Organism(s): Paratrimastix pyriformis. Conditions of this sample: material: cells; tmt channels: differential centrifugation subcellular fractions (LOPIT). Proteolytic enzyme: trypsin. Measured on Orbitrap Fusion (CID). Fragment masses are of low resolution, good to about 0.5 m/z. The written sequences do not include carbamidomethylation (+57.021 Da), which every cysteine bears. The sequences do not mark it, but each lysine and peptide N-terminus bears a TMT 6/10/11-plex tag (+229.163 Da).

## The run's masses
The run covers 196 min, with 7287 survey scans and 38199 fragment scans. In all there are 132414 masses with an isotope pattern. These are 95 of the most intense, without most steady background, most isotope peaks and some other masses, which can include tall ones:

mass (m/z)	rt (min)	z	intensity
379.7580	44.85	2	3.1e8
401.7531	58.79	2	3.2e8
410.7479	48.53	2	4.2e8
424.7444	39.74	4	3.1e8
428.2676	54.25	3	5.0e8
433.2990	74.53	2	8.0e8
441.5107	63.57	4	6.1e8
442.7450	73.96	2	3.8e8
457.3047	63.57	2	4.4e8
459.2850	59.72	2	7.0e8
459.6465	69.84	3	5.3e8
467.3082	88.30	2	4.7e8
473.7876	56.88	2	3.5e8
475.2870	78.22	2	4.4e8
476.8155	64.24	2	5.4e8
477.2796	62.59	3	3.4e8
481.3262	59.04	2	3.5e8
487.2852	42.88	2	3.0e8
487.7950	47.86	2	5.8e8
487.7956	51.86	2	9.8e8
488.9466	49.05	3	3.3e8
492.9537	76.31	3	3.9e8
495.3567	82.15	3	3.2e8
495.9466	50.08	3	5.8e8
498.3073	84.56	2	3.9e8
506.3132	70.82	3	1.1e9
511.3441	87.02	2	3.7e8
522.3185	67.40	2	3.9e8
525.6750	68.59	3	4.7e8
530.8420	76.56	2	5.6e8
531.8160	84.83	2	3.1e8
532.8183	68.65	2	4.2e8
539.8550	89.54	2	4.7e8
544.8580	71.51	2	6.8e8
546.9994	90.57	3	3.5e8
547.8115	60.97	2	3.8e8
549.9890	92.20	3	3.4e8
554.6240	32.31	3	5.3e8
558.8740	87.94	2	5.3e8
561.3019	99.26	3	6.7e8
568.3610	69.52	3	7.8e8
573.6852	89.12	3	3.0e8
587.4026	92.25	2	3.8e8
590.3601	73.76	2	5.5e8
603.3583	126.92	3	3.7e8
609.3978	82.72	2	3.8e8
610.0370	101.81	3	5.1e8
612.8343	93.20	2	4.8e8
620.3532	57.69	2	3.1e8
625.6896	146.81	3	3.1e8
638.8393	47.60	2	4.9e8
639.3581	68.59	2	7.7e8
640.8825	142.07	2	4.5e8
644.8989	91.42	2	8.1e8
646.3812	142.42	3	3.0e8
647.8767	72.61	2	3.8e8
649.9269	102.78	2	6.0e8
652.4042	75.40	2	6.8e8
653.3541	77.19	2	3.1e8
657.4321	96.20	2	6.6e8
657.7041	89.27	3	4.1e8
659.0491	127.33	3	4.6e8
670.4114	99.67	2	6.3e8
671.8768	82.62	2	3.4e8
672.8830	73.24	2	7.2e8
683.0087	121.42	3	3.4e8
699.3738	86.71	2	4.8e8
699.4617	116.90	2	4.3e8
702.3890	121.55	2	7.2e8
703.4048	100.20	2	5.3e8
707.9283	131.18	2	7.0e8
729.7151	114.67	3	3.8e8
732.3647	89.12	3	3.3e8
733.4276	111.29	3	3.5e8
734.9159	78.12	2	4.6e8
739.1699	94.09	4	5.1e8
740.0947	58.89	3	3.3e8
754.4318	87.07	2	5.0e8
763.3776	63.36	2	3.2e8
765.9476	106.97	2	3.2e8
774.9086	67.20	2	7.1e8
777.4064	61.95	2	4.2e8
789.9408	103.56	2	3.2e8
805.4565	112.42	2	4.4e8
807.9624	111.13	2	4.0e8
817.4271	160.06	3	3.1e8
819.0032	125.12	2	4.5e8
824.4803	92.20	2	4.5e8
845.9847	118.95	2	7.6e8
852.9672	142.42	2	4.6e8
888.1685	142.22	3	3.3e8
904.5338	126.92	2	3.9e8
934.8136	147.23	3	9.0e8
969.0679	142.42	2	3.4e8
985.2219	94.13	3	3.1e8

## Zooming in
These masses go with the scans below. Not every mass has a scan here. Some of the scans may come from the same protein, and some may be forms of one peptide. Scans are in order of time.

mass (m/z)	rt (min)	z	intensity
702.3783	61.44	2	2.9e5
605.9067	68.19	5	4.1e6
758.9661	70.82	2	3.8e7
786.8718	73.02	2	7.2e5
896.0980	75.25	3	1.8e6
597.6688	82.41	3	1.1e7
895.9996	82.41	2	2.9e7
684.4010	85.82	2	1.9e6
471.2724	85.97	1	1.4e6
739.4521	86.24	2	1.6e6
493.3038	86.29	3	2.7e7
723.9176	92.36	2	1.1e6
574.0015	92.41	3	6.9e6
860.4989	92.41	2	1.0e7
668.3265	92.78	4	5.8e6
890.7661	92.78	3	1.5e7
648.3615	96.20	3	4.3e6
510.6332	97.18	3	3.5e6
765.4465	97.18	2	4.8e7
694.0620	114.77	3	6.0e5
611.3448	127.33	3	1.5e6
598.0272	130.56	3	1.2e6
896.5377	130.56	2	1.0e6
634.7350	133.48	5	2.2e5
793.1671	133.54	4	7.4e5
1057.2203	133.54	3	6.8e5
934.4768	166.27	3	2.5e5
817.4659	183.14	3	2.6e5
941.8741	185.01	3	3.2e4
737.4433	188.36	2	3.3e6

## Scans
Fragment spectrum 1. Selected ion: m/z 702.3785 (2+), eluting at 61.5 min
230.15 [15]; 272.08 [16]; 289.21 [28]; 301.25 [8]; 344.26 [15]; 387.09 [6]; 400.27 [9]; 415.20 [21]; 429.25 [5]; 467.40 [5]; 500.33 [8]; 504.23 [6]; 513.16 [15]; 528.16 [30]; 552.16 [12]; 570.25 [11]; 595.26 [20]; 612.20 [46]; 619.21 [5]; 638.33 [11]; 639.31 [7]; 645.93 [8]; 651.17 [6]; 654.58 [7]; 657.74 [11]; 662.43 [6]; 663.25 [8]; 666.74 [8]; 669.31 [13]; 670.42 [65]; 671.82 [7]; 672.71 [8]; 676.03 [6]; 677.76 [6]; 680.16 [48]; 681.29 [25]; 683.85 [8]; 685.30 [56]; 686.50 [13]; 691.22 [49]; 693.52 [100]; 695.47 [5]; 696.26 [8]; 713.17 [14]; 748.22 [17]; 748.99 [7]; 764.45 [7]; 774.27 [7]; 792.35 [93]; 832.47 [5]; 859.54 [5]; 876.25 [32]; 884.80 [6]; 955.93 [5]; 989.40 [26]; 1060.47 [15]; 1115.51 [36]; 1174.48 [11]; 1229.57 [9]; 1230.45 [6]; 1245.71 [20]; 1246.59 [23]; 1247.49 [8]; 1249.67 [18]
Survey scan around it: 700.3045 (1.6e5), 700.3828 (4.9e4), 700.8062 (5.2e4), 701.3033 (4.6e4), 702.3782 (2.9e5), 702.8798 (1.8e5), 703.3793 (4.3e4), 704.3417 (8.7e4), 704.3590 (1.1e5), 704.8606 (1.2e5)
Assignments:
289.21	y2
612.20	y5
713.17	y6
876.25	y7
989.40	y8
1060.47	y9
344.26	b1
415.20	b2
528.16	b3
691.22	b4
792.35	b5
1115.51	b8
1229.57	b9
272.08	y2-NH3
595.26	y5-NH3
696.26	y6-NH3
774.27	b5-H2O
387.09	a2
500.33	a3
663.25	a4
764.45	a5
693.52	p-H2O++
1230.45	b9 isotope
Call: NALYTPPENR
Chance of being right: 99%
Not ruled out: none
Protein: Phosphatidylinositol 4-phosphate 5-kinase 9 (PAPYR_9603, A0ABQ8U802)

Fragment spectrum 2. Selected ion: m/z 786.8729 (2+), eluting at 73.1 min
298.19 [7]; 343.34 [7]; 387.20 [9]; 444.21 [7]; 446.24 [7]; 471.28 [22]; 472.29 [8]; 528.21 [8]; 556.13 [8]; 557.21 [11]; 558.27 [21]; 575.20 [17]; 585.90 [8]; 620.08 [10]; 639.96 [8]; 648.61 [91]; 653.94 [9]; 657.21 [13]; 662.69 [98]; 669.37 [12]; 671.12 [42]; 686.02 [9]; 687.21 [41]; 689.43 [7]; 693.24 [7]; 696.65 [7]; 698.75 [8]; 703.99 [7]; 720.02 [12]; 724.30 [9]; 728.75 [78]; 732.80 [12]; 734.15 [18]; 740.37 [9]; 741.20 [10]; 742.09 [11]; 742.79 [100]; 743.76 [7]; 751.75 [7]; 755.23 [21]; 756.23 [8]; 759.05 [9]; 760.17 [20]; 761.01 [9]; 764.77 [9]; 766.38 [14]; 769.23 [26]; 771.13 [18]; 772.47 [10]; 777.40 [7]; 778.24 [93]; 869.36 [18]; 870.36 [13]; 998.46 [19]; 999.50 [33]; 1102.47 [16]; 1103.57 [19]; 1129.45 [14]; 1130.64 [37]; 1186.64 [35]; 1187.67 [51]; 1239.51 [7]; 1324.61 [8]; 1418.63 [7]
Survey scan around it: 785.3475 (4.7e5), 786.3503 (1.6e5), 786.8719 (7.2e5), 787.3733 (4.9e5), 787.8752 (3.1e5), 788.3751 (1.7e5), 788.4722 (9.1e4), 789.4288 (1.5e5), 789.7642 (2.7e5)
Assignments:
387.20	y3
444.21	y4
575.20	y5
1102.47	y10
343.34	b1
471.28	b3
669.37	b5
740.37	b6
869.36	b7
998.46	b8
1129.45	b9
1186.64	b10
662.69	b11++
742.79	b12++
557.21	y5-H2O
778.24	p-H2O++
472.29	b3 isotope
Call: LGAPTAEEMGHCA
Chance of being right: 99%
Not ruled out: none
Protein: CCT-theta (PAPYR_2880, A0ABQ8UNA1)

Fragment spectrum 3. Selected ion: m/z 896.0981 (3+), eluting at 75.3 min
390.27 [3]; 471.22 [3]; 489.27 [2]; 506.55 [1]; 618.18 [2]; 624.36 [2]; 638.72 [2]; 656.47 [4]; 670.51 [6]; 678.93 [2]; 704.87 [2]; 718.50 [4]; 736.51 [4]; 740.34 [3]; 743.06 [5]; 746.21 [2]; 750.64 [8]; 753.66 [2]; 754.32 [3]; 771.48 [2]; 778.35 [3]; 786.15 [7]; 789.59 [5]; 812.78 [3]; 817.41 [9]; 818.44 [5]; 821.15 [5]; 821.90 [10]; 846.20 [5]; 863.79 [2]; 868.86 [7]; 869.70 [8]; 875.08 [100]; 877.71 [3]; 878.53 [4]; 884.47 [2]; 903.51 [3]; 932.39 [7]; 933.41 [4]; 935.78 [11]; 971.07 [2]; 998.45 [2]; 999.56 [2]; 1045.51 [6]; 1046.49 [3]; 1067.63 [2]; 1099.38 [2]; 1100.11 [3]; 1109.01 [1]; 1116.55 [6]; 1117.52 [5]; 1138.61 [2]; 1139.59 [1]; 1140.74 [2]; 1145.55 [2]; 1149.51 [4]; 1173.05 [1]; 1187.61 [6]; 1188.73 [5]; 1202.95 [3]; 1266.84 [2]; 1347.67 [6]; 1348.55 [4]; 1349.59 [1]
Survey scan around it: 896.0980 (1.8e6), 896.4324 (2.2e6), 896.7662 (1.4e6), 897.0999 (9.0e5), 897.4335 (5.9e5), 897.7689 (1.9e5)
Assignments:
390.27	y4
489.27	y5
817.41	y8
932.39	y9
1045.51	y10
1116.55	y11
1187.61	y12
1347.67	y13
743.06	y14++
740.34	b6
998.45	b8
1145.55	b9
750.64	b12++
935.78	b16++
971.07	b17++
818.44	y8 isotope
933.41	y9 isotope
1046.49	y10 isotope
1188.73	y12 isotope
1348.55	y13 isotope
Call: LGAPTAEEM[Oxidation]GHCAAIDAQEVGGTR
Chance of being right: 99%
Not ruled out: none
Protein: CCT-theta (PAPYR_2880, A0ABQ8UNA1)

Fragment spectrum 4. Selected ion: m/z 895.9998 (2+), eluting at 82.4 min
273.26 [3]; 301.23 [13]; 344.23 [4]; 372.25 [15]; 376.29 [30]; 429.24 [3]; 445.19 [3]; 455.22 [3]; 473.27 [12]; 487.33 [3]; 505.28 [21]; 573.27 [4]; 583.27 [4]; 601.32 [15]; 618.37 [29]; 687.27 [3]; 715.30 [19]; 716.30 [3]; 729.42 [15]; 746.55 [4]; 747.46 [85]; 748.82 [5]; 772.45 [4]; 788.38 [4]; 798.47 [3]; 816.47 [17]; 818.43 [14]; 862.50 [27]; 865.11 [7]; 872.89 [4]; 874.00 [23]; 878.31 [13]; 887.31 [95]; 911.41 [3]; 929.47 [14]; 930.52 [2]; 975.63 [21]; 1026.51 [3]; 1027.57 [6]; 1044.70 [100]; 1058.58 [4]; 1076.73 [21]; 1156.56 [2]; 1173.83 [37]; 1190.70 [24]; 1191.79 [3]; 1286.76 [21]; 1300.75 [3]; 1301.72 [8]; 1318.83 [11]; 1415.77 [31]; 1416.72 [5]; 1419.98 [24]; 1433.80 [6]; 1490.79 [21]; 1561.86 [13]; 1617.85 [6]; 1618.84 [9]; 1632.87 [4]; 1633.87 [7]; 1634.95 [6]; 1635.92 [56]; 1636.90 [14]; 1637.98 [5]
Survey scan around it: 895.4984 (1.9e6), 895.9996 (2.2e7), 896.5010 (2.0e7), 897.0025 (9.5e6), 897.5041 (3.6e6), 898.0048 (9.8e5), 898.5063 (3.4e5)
Assignments:
376.29	y1
505.28	y2
618.37	y3
747.46	y4
862.50	y5
975.63	y6
1076.73	y7
1190.70	y8
1318.83	y9
1419.98	y10
1490.79	y11
301.23	b1
372.25	b2
473.27	b3
601.32	b4
715.30	b5
816.47	b6
929.47	b7
1044.70	b8
1173.83	b9
1286.76	b10
1415.77	b11
487.33	y2-H2O
729.42	y4-H2O
1058.58	y7-H2O
1300.75	y9-H2O
1301.72	y9-NH3
455.22	b3-H2O
583.27	b4-H2O
798.47	b6-H2O
911.41	b7-H2O
1026.51	b8-H2O
1027.57	b8-NH3
1156.56	b9-NH3
273.26	a1
344.23	a2
445.19	a3
573.27	a4
788.38	a6
887.31	p-H2O++
716.30	b5 isotope
930.52	b7 isotope
1191.79	y8 isotope
1416.72	b11 isotope
Call: AATQNTLDEIEK
Chance of being right: 99%
Not ruled out: none
Protein: CCT-theta (PAPYR_2880, A0ABQ8UNA1)

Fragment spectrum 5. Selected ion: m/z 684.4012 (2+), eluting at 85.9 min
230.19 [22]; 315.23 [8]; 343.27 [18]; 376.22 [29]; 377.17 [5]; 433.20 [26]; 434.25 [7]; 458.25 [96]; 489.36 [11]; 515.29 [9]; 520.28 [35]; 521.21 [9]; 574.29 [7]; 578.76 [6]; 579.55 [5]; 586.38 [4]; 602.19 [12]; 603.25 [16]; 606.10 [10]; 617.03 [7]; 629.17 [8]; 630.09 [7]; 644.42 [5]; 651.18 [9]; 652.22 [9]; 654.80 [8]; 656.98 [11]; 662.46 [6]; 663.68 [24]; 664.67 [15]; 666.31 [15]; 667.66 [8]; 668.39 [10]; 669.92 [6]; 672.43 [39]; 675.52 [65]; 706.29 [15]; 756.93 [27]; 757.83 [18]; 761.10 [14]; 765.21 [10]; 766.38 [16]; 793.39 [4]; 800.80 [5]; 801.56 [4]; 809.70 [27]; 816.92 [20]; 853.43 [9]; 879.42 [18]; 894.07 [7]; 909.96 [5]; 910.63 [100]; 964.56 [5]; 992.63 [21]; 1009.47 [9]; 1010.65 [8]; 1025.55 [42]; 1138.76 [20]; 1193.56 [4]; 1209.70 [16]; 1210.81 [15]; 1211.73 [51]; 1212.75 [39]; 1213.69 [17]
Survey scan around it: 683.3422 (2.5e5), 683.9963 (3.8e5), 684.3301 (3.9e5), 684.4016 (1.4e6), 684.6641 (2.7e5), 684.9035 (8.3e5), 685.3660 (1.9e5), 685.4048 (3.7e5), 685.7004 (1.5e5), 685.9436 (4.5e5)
Assignments:
376.22	y1
489.36	y2
603.25	y3
766.38	y4
853.43	y5
910.63	y6
1025.55	y7
343.27	b1
458.25	b2
515.29	b3
602.19	b4
879.42	b6
992.63	b7
586.38	y3-NH3
315.23	a1
574.29	a4
964.56	a7
675.52	p-H2O++
377.17	y1 isotope
Call: LDGSYNLK
Chance of being right: 99%
Not ruled out: none
Protein: CAMK family protein kinase (PAPYR_6907, A0ABQ8UGN9)

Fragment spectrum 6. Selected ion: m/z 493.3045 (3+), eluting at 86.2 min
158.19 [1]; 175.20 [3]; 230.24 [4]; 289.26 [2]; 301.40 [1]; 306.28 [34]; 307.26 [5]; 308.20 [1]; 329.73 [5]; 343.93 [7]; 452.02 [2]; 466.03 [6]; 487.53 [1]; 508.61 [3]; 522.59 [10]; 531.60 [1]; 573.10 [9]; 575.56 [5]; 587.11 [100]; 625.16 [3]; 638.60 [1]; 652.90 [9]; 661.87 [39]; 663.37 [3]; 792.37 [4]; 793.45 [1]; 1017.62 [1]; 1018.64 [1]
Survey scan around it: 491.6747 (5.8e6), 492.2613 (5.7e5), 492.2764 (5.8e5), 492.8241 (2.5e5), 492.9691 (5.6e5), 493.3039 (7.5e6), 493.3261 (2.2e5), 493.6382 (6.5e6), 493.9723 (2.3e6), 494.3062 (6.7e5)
Assignments:
175.20	y1
306.28	y2
792.37	y6
575.56	y7++
343.93	b2++
466.03	b4++
522.59	b5++
587.11	b6++
289.26	y2-NH3
793.45	y6 isotope
Call: VKPFLEMR
Chance of being right: 99%
Not ruled out: none
Protein: CCT-theta (PAPYR_2880, A0ABQ8UNA1)

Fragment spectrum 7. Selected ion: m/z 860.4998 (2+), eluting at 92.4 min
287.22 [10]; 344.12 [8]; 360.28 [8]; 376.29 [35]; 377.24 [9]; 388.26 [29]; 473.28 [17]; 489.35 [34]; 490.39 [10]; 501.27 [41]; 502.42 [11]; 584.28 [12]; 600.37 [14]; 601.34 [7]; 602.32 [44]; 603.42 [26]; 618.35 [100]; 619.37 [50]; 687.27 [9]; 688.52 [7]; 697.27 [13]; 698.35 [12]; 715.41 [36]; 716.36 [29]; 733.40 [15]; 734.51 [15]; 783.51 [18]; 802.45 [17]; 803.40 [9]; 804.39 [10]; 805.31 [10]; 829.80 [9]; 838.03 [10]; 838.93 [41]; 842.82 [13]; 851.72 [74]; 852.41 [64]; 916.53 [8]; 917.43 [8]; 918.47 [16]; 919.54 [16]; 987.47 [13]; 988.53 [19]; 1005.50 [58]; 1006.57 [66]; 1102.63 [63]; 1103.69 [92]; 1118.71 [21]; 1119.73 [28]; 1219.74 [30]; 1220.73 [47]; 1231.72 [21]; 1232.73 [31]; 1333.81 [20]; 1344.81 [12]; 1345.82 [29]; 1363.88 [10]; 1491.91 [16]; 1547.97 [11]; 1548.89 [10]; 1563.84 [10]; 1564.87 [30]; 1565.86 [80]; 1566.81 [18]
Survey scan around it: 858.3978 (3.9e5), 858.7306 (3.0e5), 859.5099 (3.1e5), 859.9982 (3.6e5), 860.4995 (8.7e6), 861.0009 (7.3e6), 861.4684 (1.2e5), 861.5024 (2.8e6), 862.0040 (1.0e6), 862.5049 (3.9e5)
Assignments:
376.29	y1
489.35	y2
618.35	y3
733.40	y4
804.39	y5
918.47	y6
1005.50	y7
1118.71	y8
1219.74	y9
287.22	b1
388.26	b2
501.27	b3
602.32	b4
715.41	b5
802.45	b6
916.53	b7
987.47	b8
1102.63	b9
1231.72	b10
1344.81	b11
600.37	y3-H2O
988.53	y7-NH3
584.28	b4-H2O
360.28	a2
473.28	a3
851.72	p-H2O++
852.41	p-NH3++
377.24	y1 isotope
490.39	y2 isotope
502.42	b3 isotope
619.37	y3 isotope
803.40	b6 isotope
Call: GTITISNADELK
Chance of being right: 99%
Not ruled out: none
Protein: CCT-theta (PAPYR_2880, A0ABQ8UNA1)

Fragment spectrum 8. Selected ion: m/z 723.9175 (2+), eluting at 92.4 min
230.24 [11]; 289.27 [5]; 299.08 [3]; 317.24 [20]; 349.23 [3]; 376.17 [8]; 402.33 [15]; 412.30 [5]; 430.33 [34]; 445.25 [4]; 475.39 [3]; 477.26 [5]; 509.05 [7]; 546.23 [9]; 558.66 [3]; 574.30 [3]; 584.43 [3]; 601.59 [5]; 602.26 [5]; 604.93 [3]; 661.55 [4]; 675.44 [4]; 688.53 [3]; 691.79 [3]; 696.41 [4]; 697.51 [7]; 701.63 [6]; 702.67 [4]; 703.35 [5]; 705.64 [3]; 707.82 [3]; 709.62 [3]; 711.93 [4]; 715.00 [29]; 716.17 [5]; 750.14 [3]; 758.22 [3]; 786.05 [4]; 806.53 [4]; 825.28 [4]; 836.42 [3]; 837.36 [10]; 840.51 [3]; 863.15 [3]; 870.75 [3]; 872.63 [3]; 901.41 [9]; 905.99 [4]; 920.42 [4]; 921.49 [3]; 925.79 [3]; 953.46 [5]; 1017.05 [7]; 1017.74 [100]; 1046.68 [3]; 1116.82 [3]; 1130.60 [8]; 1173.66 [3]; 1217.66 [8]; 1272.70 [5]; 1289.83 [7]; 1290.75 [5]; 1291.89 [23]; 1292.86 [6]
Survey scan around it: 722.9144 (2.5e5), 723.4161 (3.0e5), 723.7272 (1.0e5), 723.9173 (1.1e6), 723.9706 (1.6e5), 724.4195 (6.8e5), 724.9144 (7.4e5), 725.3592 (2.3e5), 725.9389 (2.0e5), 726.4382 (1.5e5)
Assignments:
920.42	y8
1017.74	y9
1130.60	y10
317.24	b1
430.33	b2
584.43	b4
697.51	b5
1173.66	b9
1272.70	b10
477.26	y4-NH3
412.30	b2-H2O
289.27	a1
402.33	a2
715.00	p-H2O++
Call: SIPGLQQYGVR
Chance of being right: 99%
Not ruled out: none
Protein: CCT-theta (PAPYR_2880, A0ABQ8UNA1)

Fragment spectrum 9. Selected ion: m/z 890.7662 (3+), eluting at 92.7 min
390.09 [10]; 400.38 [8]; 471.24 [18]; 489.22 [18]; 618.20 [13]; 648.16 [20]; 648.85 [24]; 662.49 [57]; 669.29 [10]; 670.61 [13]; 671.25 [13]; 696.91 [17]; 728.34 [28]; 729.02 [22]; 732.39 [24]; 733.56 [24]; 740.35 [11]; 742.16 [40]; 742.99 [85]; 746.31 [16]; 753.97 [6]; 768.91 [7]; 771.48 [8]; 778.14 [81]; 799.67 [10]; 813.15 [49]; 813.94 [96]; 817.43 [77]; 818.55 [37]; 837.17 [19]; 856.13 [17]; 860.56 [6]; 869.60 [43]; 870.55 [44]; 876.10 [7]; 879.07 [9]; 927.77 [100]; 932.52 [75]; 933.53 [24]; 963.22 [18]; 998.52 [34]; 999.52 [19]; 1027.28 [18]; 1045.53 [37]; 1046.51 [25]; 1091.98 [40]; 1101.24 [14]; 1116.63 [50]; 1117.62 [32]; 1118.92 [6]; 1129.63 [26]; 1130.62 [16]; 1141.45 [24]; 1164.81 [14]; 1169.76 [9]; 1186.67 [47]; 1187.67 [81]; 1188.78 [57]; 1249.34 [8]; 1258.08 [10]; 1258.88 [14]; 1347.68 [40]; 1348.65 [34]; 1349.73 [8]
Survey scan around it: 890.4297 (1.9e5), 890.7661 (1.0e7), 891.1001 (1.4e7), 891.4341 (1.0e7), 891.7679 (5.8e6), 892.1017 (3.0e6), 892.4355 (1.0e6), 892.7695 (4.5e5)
Relative to scan 3, the neutral mass is about 16.00 Da lighter. Recurring here: scan 3's b8, y5, y8, y9, y10, y11, y12 and y13. Moved by the same mass, divided by the ion's charge: that scan's b9 to 1129.63, b16++ to 927.77, b17++ to 963.22.
Assignments:
489.22	y5
746.31	y7
817.43	y8
932.52	y9
1045.53	y10
1116.63	y11
1187.67	y12
1347.68	y13
771.48	y15++
837.17	y16++
1164.81	y23++
400.38	b2
869.60	b7
998.52	b8
1129.63	b9
1186.67	b10
662.49	b11++
778.14	b13++
927.77	b16++
963.22	b17++
1027.28	b18++
1141.45	b20++
1169.76	b21++
768.91	b13-H2O++
471.24	b3 or y5-H2O
818.55	y8 isotope
933.53	y9 isotope
999.52	b8 isotope
1046.51	y10 isotope
1117.62	y11 isotope
1130.62	b9 isotope
1188.78	y12 isotope
1348.65	y13 isotope
Call: LGAPTAEEMGHCAAIDAQEVGGTR
Chance of being right: 99%
Not ruled out: none
Protein: CCT-theta (PAPYR_2880, A0ABQ8UNA1)

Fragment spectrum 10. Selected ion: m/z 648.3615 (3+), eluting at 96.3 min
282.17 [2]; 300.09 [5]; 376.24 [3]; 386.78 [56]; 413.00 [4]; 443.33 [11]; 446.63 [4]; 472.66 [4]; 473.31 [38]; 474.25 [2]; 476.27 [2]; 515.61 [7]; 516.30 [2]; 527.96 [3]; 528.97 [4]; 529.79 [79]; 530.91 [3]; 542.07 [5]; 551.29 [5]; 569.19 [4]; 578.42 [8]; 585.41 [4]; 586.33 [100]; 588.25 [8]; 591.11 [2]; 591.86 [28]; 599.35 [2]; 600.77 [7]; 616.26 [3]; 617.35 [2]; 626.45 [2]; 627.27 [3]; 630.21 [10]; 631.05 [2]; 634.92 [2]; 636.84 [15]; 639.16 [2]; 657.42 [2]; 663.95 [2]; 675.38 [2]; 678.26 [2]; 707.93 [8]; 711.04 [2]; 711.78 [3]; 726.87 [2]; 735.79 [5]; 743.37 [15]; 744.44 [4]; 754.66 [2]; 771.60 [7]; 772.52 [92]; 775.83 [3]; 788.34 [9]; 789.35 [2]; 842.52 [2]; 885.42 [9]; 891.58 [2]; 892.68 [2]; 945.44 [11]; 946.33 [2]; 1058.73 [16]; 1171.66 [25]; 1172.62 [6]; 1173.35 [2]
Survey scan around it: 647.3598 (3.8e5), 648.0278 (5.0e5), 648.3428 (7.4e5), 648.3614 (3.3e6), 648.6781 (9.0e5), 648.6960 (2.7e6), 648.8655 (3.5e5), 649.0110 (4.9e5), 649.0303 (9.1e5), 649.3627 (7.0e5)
Assignments:
376.24	y1
473.31	y2
588.25	y3
675.38	y4
386.78	y5++
885.42	y6
443.33	y6++
945.44	b7
1058.73	b8
529.79	b8++
1171.66	b9
586.33	b9++
772.52	y5 or y12++
474.25	y2 isotope
946.33	b7 isotope
1172.62	b9 isotope
Call: VAQACADILPSDPK
Chance of being right: 99%
Not ruled out: none
Protein: CCT-theta (PAPYR_2880, A0ABQ8UNA1)

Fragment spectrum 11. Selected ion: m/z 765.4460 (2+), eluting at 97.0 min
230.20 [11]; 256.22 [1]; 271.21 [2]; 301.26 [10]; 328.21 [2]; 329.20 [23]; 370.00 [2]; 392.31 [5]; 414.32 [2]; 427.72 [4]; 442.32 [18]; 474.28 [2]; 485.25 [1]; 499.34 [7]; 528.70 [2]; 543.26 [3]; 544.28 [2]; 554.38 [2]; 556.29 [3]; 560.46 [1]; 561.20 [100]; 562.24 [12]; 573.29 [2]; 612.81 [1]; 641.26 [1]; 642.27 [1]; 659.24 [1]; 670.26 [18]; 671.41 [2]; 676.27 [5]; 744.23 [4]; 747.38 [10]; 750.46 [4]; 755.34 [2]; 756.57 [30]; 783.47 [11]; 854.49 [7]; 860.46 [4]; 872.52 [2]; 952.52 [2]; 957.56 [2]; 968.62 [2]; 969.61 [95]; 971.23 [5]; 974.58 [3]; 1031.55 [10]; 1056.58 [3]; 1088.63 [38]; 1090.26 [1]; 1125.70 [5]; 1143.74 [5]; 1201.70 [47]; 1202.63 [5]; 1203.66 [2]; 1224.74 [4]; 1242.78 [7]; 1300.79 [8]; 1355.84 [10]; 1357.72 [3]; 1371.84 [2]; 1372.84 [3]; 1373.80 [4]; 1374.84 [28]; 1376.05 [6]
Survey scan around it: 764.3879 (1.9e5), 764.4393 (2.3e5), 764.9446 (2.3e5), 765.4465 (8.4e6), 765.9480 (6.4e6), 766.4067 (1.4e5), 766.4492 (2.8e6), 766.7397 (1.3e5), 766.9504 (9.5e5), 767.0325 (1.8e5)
Assignments:
474.28	y4
561.20	y5
676.27	y6
747.38	y7
860.46	y8
974.58	y9
1031.55	y10
1088.63	y11
1201.70	y12
329.20	b1
442.32	b2
499.34	b3
556.29	b4
670.26	b5
783.47	b6
854.49	b7
969.61	b8
1056.58	b9
1143.74	b10
1242.78	b11
1355.84	b12
543.26	y5-H2O
1125.70	b10-H2O
1224.74	b11-H2O
301.26	a1
414.32	a2
756.57	p-H2O++
562.24	y5 isotope
671.41	b5 isotope
1202.63	y12 isotope
Call: VLGGNIADSSVIR
Chance of being right: 99%
Not ruled out: none
Protein: CCT-theta (PAPYR_2880, A0ABQ8UNA1)

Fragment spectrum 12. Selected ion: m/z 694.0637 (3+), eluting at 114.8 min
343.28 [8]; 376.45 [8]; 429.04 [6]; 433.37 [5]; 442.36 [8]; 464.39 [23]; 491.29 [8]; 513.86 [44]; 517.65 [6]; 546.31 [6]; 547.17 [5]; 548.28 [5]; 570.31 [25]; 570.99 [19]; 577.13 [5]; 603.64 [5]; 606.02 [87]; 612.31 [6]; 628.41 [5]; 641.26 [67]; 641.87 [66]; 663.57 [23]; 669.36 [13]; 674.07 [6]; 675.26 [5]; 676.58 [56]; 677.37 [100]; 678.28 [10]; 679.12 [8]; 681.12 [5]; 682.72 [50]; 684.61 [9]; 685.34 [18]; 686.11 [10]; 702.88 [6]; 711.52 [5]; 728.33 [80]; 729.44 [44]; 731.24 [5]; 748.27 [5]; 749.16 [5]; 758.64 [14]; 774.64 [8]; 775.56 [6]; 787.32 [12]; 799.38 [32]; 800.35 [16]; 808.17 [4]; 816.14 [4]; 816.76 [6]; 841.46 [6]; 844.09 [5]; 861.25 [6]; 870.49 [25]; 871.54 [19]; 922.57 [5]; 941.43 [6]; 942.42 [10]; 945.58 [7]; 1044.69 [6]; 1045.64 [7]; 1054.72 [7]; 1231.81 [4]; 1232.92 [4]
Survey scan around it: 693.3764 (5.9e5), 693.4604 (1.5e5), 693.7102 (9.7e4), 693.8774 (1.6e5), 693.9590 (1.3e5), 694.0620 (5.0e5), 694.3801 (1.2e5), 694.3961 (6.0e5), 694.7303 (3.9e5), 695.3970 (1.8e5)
Assignments:
728.33	y8
799.38	y9
870.49	y10
941.43	y11
1054.72	y12
464.39	b7++
513.86	b8++
570.31	b9++
606.02	b10++
641.26	b11++
677.37	b12++
729.44	y8 isotope
800.35	y9 isotope
Call: EAIQANAVLAAAPSLAAGGR
Chance of being right: 90%
Not ruled out: none
Protein: RNA-binding protein Luc7 2 (PAPYR_2228, A0ABQ8UTZ1)

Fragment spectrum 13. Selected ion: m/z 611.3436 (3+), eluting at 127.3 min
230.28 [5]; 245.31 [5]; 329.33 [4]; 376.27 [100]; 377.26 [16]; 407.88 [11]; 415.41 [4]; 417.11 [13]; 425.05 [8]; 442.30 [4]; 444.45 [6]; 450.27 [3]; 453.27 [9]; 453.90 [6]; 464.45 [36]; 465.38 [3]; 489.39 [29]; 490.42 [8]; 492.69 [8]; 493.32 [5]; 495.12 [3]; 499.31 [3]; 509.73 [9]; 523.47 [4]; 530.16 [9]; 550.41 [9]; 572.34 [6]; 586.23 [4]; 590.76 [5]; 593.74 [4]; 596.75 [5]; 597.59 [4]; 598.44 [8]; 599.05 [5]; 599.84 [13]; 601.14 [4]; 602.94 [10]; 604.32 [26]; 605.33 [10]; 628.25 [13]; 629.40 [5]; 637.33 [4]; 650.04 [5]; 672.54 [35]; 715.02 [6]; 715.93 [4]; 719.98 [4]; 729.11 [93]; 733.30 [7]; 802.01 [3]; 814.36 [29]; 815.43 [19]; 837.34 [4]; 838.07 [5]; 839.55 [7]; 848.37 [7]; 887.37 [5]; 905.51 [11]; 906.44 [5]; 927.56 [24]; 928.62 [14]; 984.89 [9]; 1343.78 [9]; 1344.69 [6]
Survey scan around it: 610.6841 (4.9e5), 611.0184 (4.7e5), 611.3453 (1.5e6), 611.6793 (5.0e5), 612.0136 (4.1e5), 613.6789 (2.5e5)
Assignments:
376.27	y1
489.39	y2
245.31	y2++
604.32	y3
733.30	y4
848.37	y5
905.51	y6
453.27	y6++
509.73	y7++
602.94	y8++
329.33	b1
442.30	b2
499.31	b3
628.25	b4
814.36	b5
407.88	b5++
927.56	b6
464.45	b6++
492.69	b7++
550.41	b8++
1343.78	b10
672.54	b10++
729.11	b11++
719.98	b11-H2O++
377.26	y1 isotope
490.42	y2 isotope
605.33	y3 isotope
629.40	b4 isotope
815.43	b5 isotope
906.44	y6 isotope
928.62	b6 isotope
1344.69	b10 isotope
Call: VIGEWIGDEDLK
Chance of being right: 99%
Not ruled out: none
Protein: CAMK family protein kinase (PAPYR_6907, A0ABQ8UGN9)

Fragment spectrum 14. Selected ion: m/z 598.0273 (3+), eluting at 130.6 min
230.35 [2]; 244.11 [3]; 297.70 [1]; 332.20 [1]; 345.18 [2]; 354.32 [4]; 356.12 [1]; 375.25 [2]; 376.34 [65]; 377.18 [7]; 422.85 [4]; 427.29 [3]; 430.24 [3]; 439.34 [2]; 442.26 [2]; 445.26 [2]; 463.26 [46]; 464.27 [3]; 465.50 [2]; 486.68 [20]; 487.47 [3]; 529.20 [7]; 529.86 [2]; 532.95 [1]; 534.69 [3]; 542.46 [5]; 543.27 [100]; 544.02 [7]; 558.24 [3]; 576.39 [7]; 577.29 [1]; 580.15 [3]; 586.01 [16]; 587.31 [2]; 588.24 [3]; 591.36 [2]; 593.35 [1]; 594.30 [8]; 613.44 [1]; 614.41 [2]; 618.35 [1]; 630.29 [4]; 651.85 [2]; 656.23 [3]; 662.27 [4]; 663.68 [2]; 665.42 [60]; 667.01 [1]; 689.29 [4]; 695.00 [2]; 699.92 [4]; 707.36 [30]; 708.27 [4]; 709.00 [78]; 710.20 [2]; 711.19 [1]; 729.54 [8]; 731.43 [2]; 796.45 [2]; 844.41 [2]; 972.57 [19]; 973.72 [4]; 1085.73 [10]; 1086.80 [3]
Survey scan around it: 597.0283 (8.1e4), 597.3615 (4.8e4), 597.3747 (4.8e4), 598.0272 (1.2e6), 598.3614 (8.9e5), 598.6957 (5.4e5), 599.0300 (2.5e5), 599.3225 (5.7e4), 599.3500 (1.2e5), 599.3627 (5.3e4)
Assignments:
376.34	y1
463.26	y2
594.30	y3
707.36	y4
354.32	y4++
430.24	b2
630.29	b4
729.54	b5
422.85	b6++
972.57	b7
486.68	b7++
1085.73	b8
665.42	b10++
709.00	b11++
445.26	y2-H2O
576.39	y3-H2O
689.29	y4-H2O
699.92	b11-H2O++
543.27	b3 or b8++
377.18	y1 isotope
464.27	y2 isotope
577.29	y3-H2O isotope
708.27	y4 isotope
973.72	b7 isotope
1086.80	b8 isotope
Call: TVLSVDQIIMSK
Chance of being right: 99%
Not ruled out: none
Protein: CCT-theta (PAPYR_2880, A0ABQ8UNA1)

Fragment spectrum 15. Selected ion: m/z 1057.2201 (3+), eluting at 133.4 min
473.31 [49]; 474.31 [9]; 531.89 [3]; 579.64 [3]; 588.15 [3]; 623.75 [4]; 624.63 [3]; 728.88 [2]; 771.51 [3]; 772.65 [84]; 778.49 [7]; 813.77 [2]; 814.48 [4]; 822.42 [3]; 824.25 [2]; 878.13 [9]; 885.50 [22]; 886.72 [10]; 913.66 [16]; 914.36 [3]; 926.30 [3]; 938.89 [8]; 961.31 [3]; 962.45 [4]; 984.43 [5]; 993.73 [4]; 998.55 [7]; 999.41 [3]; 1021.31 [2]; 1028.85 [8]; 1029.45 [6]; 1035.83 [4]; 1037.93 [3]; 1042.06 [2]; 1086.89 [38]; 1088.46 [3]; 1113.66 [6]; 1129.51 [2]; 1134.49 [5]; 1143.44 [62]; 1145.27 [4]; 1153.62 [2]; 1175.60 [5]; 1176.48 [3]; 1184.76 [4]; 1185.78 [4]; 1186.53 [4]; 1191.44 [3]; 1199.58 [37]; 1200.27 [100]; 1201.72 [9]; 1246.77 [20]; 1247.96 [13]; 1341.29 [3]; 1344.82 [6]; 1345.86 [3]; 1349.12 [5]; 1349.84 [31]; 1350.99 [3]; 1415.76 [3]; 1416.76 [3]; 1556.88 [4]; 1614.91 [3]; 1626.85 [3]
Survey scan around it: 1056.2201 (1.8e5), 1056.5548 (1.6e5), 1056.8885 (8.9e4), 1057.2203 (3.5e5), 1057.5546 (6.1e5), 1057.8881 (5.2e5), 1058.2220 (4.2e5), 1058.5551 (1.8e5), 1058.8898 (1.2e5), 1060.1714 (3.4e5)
Against scan 10, the neutral mass is about 1226.58 Da heavier. Recurring here: that scan's y2 and y6. Shifted by that mass, divided by the ion's charge: that scan's b8++ to 1143.44 (b19++ here), b9++ to 1199.58 (b20++ here).
Assignments:
473.31	y2
885.50	y6
998.55	y7
1113.66	y8
1184.76	y9
1344.82	y10
1415.76	y11
1614.91	y13
962.45	y16++
961.31	b6
531.89	b7++
1175.60	b8
1246.77	b9
728.88	b11++
778.49	b12++
1626.85	b13
878.13	b14++
913.66	b15++
993.73	b16++
1028.85	b17++
1086.89	b18++
1143.44	b19++
1199.58	b20++
1349.12	b23++
772.65	y12++ or y5
474.31	y2 isotope
999.41	y7 isotope
1176.48	b8 isotope
1247.96	b9 isotope
1345.86	y10 isotope
1416.76	y11 isotope
Call: MNGYEHTLAPLVAQACADILPSDPK
Chance of being right: 99%
Not ruled out: none
Protein: CCT-theta (PAPYR_2880, A0ABQ8UNA1)

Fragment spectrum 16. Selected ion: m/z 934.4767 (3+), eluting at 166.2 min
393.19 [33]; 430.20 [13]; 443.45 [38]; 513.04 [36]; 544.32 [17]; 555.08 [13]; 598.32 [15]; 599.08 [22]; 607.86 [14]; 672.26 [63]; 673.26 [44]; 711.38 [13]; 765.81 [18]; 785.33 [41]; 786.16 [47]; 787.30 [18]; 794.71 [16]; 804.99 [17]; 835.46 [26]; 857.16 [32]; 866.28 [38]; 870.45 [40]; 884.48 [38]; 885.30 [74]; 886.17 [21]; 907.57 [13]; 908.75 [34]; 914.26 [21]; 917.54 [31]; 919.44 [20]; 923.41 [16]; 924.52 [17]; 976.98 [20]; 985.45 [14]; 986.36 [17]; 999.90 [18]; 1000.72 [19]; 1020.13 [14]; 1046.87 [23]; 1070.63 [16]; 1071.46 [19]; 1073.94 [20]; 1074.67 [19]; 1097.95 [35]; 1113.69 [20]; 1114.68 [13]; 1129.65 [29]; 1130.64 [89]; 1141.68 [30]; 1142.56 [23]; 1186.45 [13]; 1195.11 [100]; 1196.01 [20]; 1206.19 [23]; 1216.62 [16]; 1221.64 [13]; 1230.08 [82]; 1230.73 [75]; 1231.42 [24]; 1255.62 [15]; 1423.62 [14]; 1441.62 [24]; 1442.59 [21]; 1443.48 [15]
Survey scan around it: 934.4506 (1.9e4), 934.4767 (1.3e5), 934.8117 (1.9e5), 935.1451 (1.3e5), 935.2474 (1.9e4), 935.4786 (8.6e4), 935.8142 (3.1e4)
Assignments:
544.32	y5
1070.63	y9
1141.68	y10
794.71	y14++
908.75	y17++
672.26	b5
785.33	b6
884.48	b7
985.45	b8
1113.69	b10
866.28	b16++
1129.65	b20++
1230.08	b22++
923.41	y8-H2O
999.90	b18++ or y19-H2O++
1114.68	b10 isotope
1142.56	y10 isotope
Call: TGANVIVTGATFGEIAEHFIEAHGM
Chance of being right: 99%
Not ruled out: none
Protein: CCT-theta (PAPYR_2880, A0ABQ8UNA1)

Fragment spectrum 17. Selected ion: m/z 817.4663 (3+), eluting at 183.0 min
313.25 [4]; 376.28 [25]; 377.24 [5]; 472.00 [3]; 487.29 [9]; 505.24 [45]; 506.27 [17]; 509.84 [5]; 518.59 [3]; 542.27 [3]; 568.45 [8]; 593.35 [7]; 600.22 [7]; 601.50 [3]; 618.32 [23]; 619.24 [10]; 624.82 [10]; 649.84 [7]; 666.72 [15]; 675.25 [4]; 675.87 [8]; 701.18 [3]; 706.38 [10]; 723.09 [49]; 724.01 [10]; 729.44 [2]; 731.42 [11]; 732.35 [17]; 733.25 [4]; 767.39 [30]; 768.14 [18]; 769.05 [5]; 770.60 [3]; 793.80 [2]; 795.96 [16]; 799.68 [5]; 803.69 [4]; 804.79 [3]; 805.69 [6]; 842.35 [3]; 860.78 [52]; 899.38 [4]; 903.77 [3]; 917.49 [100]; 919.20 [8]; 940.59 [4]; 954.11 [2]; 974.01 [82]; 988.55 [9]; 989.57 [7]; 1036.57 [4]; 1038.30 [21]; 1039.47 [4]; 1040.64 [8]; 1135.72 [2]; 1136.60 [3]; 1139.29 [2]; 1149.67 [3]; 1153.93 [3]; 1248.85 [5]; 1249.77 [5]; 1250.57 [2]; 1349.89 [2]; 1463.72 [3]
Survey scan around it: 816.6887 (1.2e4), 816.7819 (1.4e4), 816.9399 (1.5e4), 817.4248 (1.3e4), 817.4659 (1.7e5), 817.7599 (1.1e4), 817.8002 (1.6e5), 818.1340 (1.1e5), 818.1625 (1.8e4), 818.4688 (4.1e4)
Assignments:
376.28	y1
505.24	y2
618.32	y3
731.42	y4
917.49	y6
988.55	y7
1036.57	b8
568.45	b9++
624.82	b10++
675.25	b11++
732.35	b12++
767.39	b13++
795.96	b14++
860.78	b15++
974.01	b17++
1038.30	b18++
723.09	b12-H2O++
487.29	a3 or y2-H2O
666.72	b11-H2O++ or b11-NH3++
377.24	y1 isotope
506.27	y2 isotope
619.24	y3 isotope
989.57	y7 isotope
Call: EVGDGTTFVITLAGEILEK
Chance of being right: 99%
Not ruled out: none
Protein: CCT-theta (PAPYR_2880, A0ABQ8UNA1)

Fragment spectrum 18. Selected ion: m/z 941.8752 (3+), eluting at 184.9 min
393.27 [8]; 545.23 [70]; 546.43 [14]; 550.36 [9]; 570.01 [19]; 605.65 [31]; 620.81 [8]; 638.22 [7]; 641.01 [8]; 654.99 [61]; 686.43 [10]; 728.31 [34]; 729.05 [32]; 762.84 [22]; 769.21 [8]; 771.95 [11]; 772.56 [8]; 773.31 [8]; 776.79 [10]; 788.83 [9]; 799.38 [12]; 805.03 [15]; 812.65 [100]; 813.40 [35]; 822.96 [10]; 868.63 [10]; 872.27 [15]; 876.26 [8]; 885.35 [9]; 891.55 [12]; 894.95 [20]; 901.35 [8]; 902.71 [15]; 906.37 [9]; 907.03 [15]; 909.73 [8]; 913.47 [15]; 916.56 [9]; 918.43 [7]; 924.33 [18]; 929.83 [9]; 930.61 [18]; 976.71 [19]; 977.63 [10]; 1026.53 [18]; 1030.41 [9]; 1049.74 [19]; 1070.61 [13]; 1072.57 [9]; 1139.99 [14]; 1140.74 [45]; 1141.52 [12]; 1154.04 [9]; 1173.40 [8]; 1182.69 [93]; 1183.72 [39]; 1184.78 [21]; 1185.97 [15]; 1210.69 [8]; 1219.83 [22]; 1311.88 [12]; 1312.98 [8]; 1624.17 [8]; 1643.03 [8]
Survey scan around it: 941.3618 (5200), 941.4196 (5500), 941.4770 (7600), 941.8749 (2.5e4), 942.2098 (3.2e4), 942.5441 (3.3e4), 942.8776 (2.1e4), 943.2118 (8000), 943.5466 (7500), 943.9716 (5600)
Assignments:
545.23	y5
773.31	y7
872.27	y8
1182.69	y11
686.43	b4
799.38	b5
570.01	b8++
605.65	b9++
654.99	b10++
728.31	b11++
771.95	b12++
976.71	b16++
1026.53	b17++
1139.99	b19++
762.84	b12-H2O++
812.65	b13-H2O++
1183.72	y11 isotope
Call: TLEILPELAVFSVPNVVDIPTATR
Chance of being right: 90%
Not ruled out: none
Protein: CCT-theta (PAPYR_2880, A0ABQ8UNA1)

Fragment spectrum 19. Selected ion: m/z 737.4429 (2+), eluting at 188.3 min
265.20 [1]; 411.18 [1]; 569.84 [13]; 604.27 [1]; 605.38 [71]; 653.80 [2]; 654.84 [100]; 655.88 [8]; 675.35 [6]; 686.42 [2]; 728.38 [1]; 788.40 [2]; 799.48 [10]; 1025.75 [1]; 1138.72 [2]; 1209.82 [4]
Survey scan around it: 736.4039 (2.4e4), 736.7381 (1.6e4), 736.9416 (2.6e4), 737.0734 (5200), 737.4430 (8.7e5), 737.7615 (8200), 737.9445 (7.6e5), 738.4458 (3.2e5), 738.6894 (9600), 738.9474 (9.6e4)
Against scan 18, the neutral mass is about 1349.73 Da lighter. Shared peaks include scan 18's b4, b5 and b8++.
Assignments:
265.20	y2
675.35	y6
686.42	b4
799.48	b5
1138.72	b8
569.84	b8++
1209.82	b9
Call: TLEILPELAVF
Chance of being right: 90%
Not ruled out: none
Protein: CCT-theta (PAPYR_2880, A0ABQ8UNA1)

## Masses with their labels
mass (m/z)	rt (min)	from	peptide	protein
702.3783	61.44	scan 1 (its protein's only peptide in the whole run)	NALYTPPENR	Phosphatidylinositol 4-phosphate 5-kinase 9 (A0ABQ8U802) (rests on one peptide)
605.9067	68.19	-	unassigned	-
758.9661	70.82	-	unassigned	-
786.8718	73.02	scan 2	LGAPTAEEMGHCA	CCT-theta (A0ABQ8UNA1)
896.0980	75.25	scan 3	LGAPTAEEM[Oxidation]GHCAAIDAQEVGGTR	CCT-theta (A0ABQ8UNA1)
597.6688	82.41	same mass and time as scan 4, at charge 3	AATQNTLDEIEK	CCT-theta (A0ABQ8UNA1)
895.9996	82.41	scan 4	AATQNTLDEIEK	CCT-theta (A0ABQ8UNA1)
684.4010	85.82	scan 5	LDGSYNLK	CAMK family protein kinase (A0ABQ8UGN9)
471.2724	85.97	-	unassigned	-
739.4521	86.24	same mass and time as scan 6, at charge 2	VKPFLEMR	CCT-theta (A0ABQ8UNA1)
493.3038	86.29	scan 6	VKPFLEMR	CCT-theta (A0ABQ8UNA1)
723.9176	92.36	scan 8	SIPGLQQYGVR	CCT-theta (A0ABQ8UNA1)
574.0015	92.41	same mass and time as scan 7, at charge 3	GTITISNADELK	CCT-theta (A0ABQ8UNA1)
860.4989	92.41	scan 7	GTITISNADELK	CCT-theta (A0ABQ8UNA1)
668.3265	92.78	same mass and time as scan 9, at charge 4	LGAPTAEEMGHCAAIDAQEVGGTR	CCT-theta (A0ABQ8UNA1)
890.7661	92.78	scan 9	LGAPTAEEMGHCAAIDAQEVGGTR	CCT-theta (A0ABQ8UNA1)
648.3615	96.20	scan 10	VAQACADILPSDPK	CCT-theta (A0ABQ8UNA1)
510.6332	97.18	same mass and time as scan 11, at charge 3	VLGGNIADSSVIR	CCT-theta (A0ABQ8UNA1)
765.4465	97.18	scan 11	VLGGNIADSSVIR	CCT-theta (A0ABQ8UNA1)
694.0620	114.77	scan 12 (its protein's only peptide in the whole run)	EAIQANAVLAAAPSLAAGGR	RNA-binding protein Luc7 2 (A0ABQ8UTZ1) (rests on one peptide)
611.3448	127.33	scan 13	VIGEWIGDEDLK	CAMK family protein kinase (A0ABQ8UGN9)
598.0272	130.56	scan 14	TVLSVDQIIMSK	CCT-theta (A0ABQ8UNA1)
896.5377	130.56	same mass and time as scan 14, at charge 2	TVLSVDQIIMSK	CCT-theta (A0ABQ8UNA1)
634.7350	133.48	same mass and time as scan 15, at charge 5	MNGYEHTLAPLVAQACADILPSDPK	CCT-theta (A0ABQ8UNA1)
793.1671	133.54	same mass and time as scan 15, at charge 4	MNGYEHTLAPLVAQACADILPSDPK	CCT-theta (A0ABQ8UNA1)
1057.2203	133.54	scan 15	MNGYEHTLAPLVAQACADILPSDPK	CCT-theta (A0ABQ8UNA1)
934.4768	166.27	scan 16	TGANVIVTGATFGEIAEHFIEAHGM	CCT-theta (A0ABQ8UNA1)
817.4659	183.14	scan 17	EVGDGTTFVITLAGEILEK	CCT-theta (A0ABQ8UNA1)
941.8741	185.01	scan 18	TLEILPELAVFSVPNVVDIPTATR	CCT-theta (A0ABQ8UNA1)
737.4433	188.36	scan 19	TLEILPELAVF	CCT-theta (A0ABQ8UNA1)

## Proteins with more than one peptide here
- Scans 2, 3, 4, 6, 7, 8, 9, 10, 11, 14, 15, 16, 17, 18 and 19: 14 peptides of CCT-theta (PAPYR_2880, A0ABQ8UNA1). These scans cover residues 84-110, 127-150, 160-184, 196-208, 244-255, 275-299, 325-348, 370-381, 420-430 and 506-517 of its 535 residues.
- Scans 5 and 13: 2 peptides of CAMK family protein kinase (PAPYR_6907, A0ABQ8UGN9). These scans cover residues 92-103 and 150-157 of its 320 residues.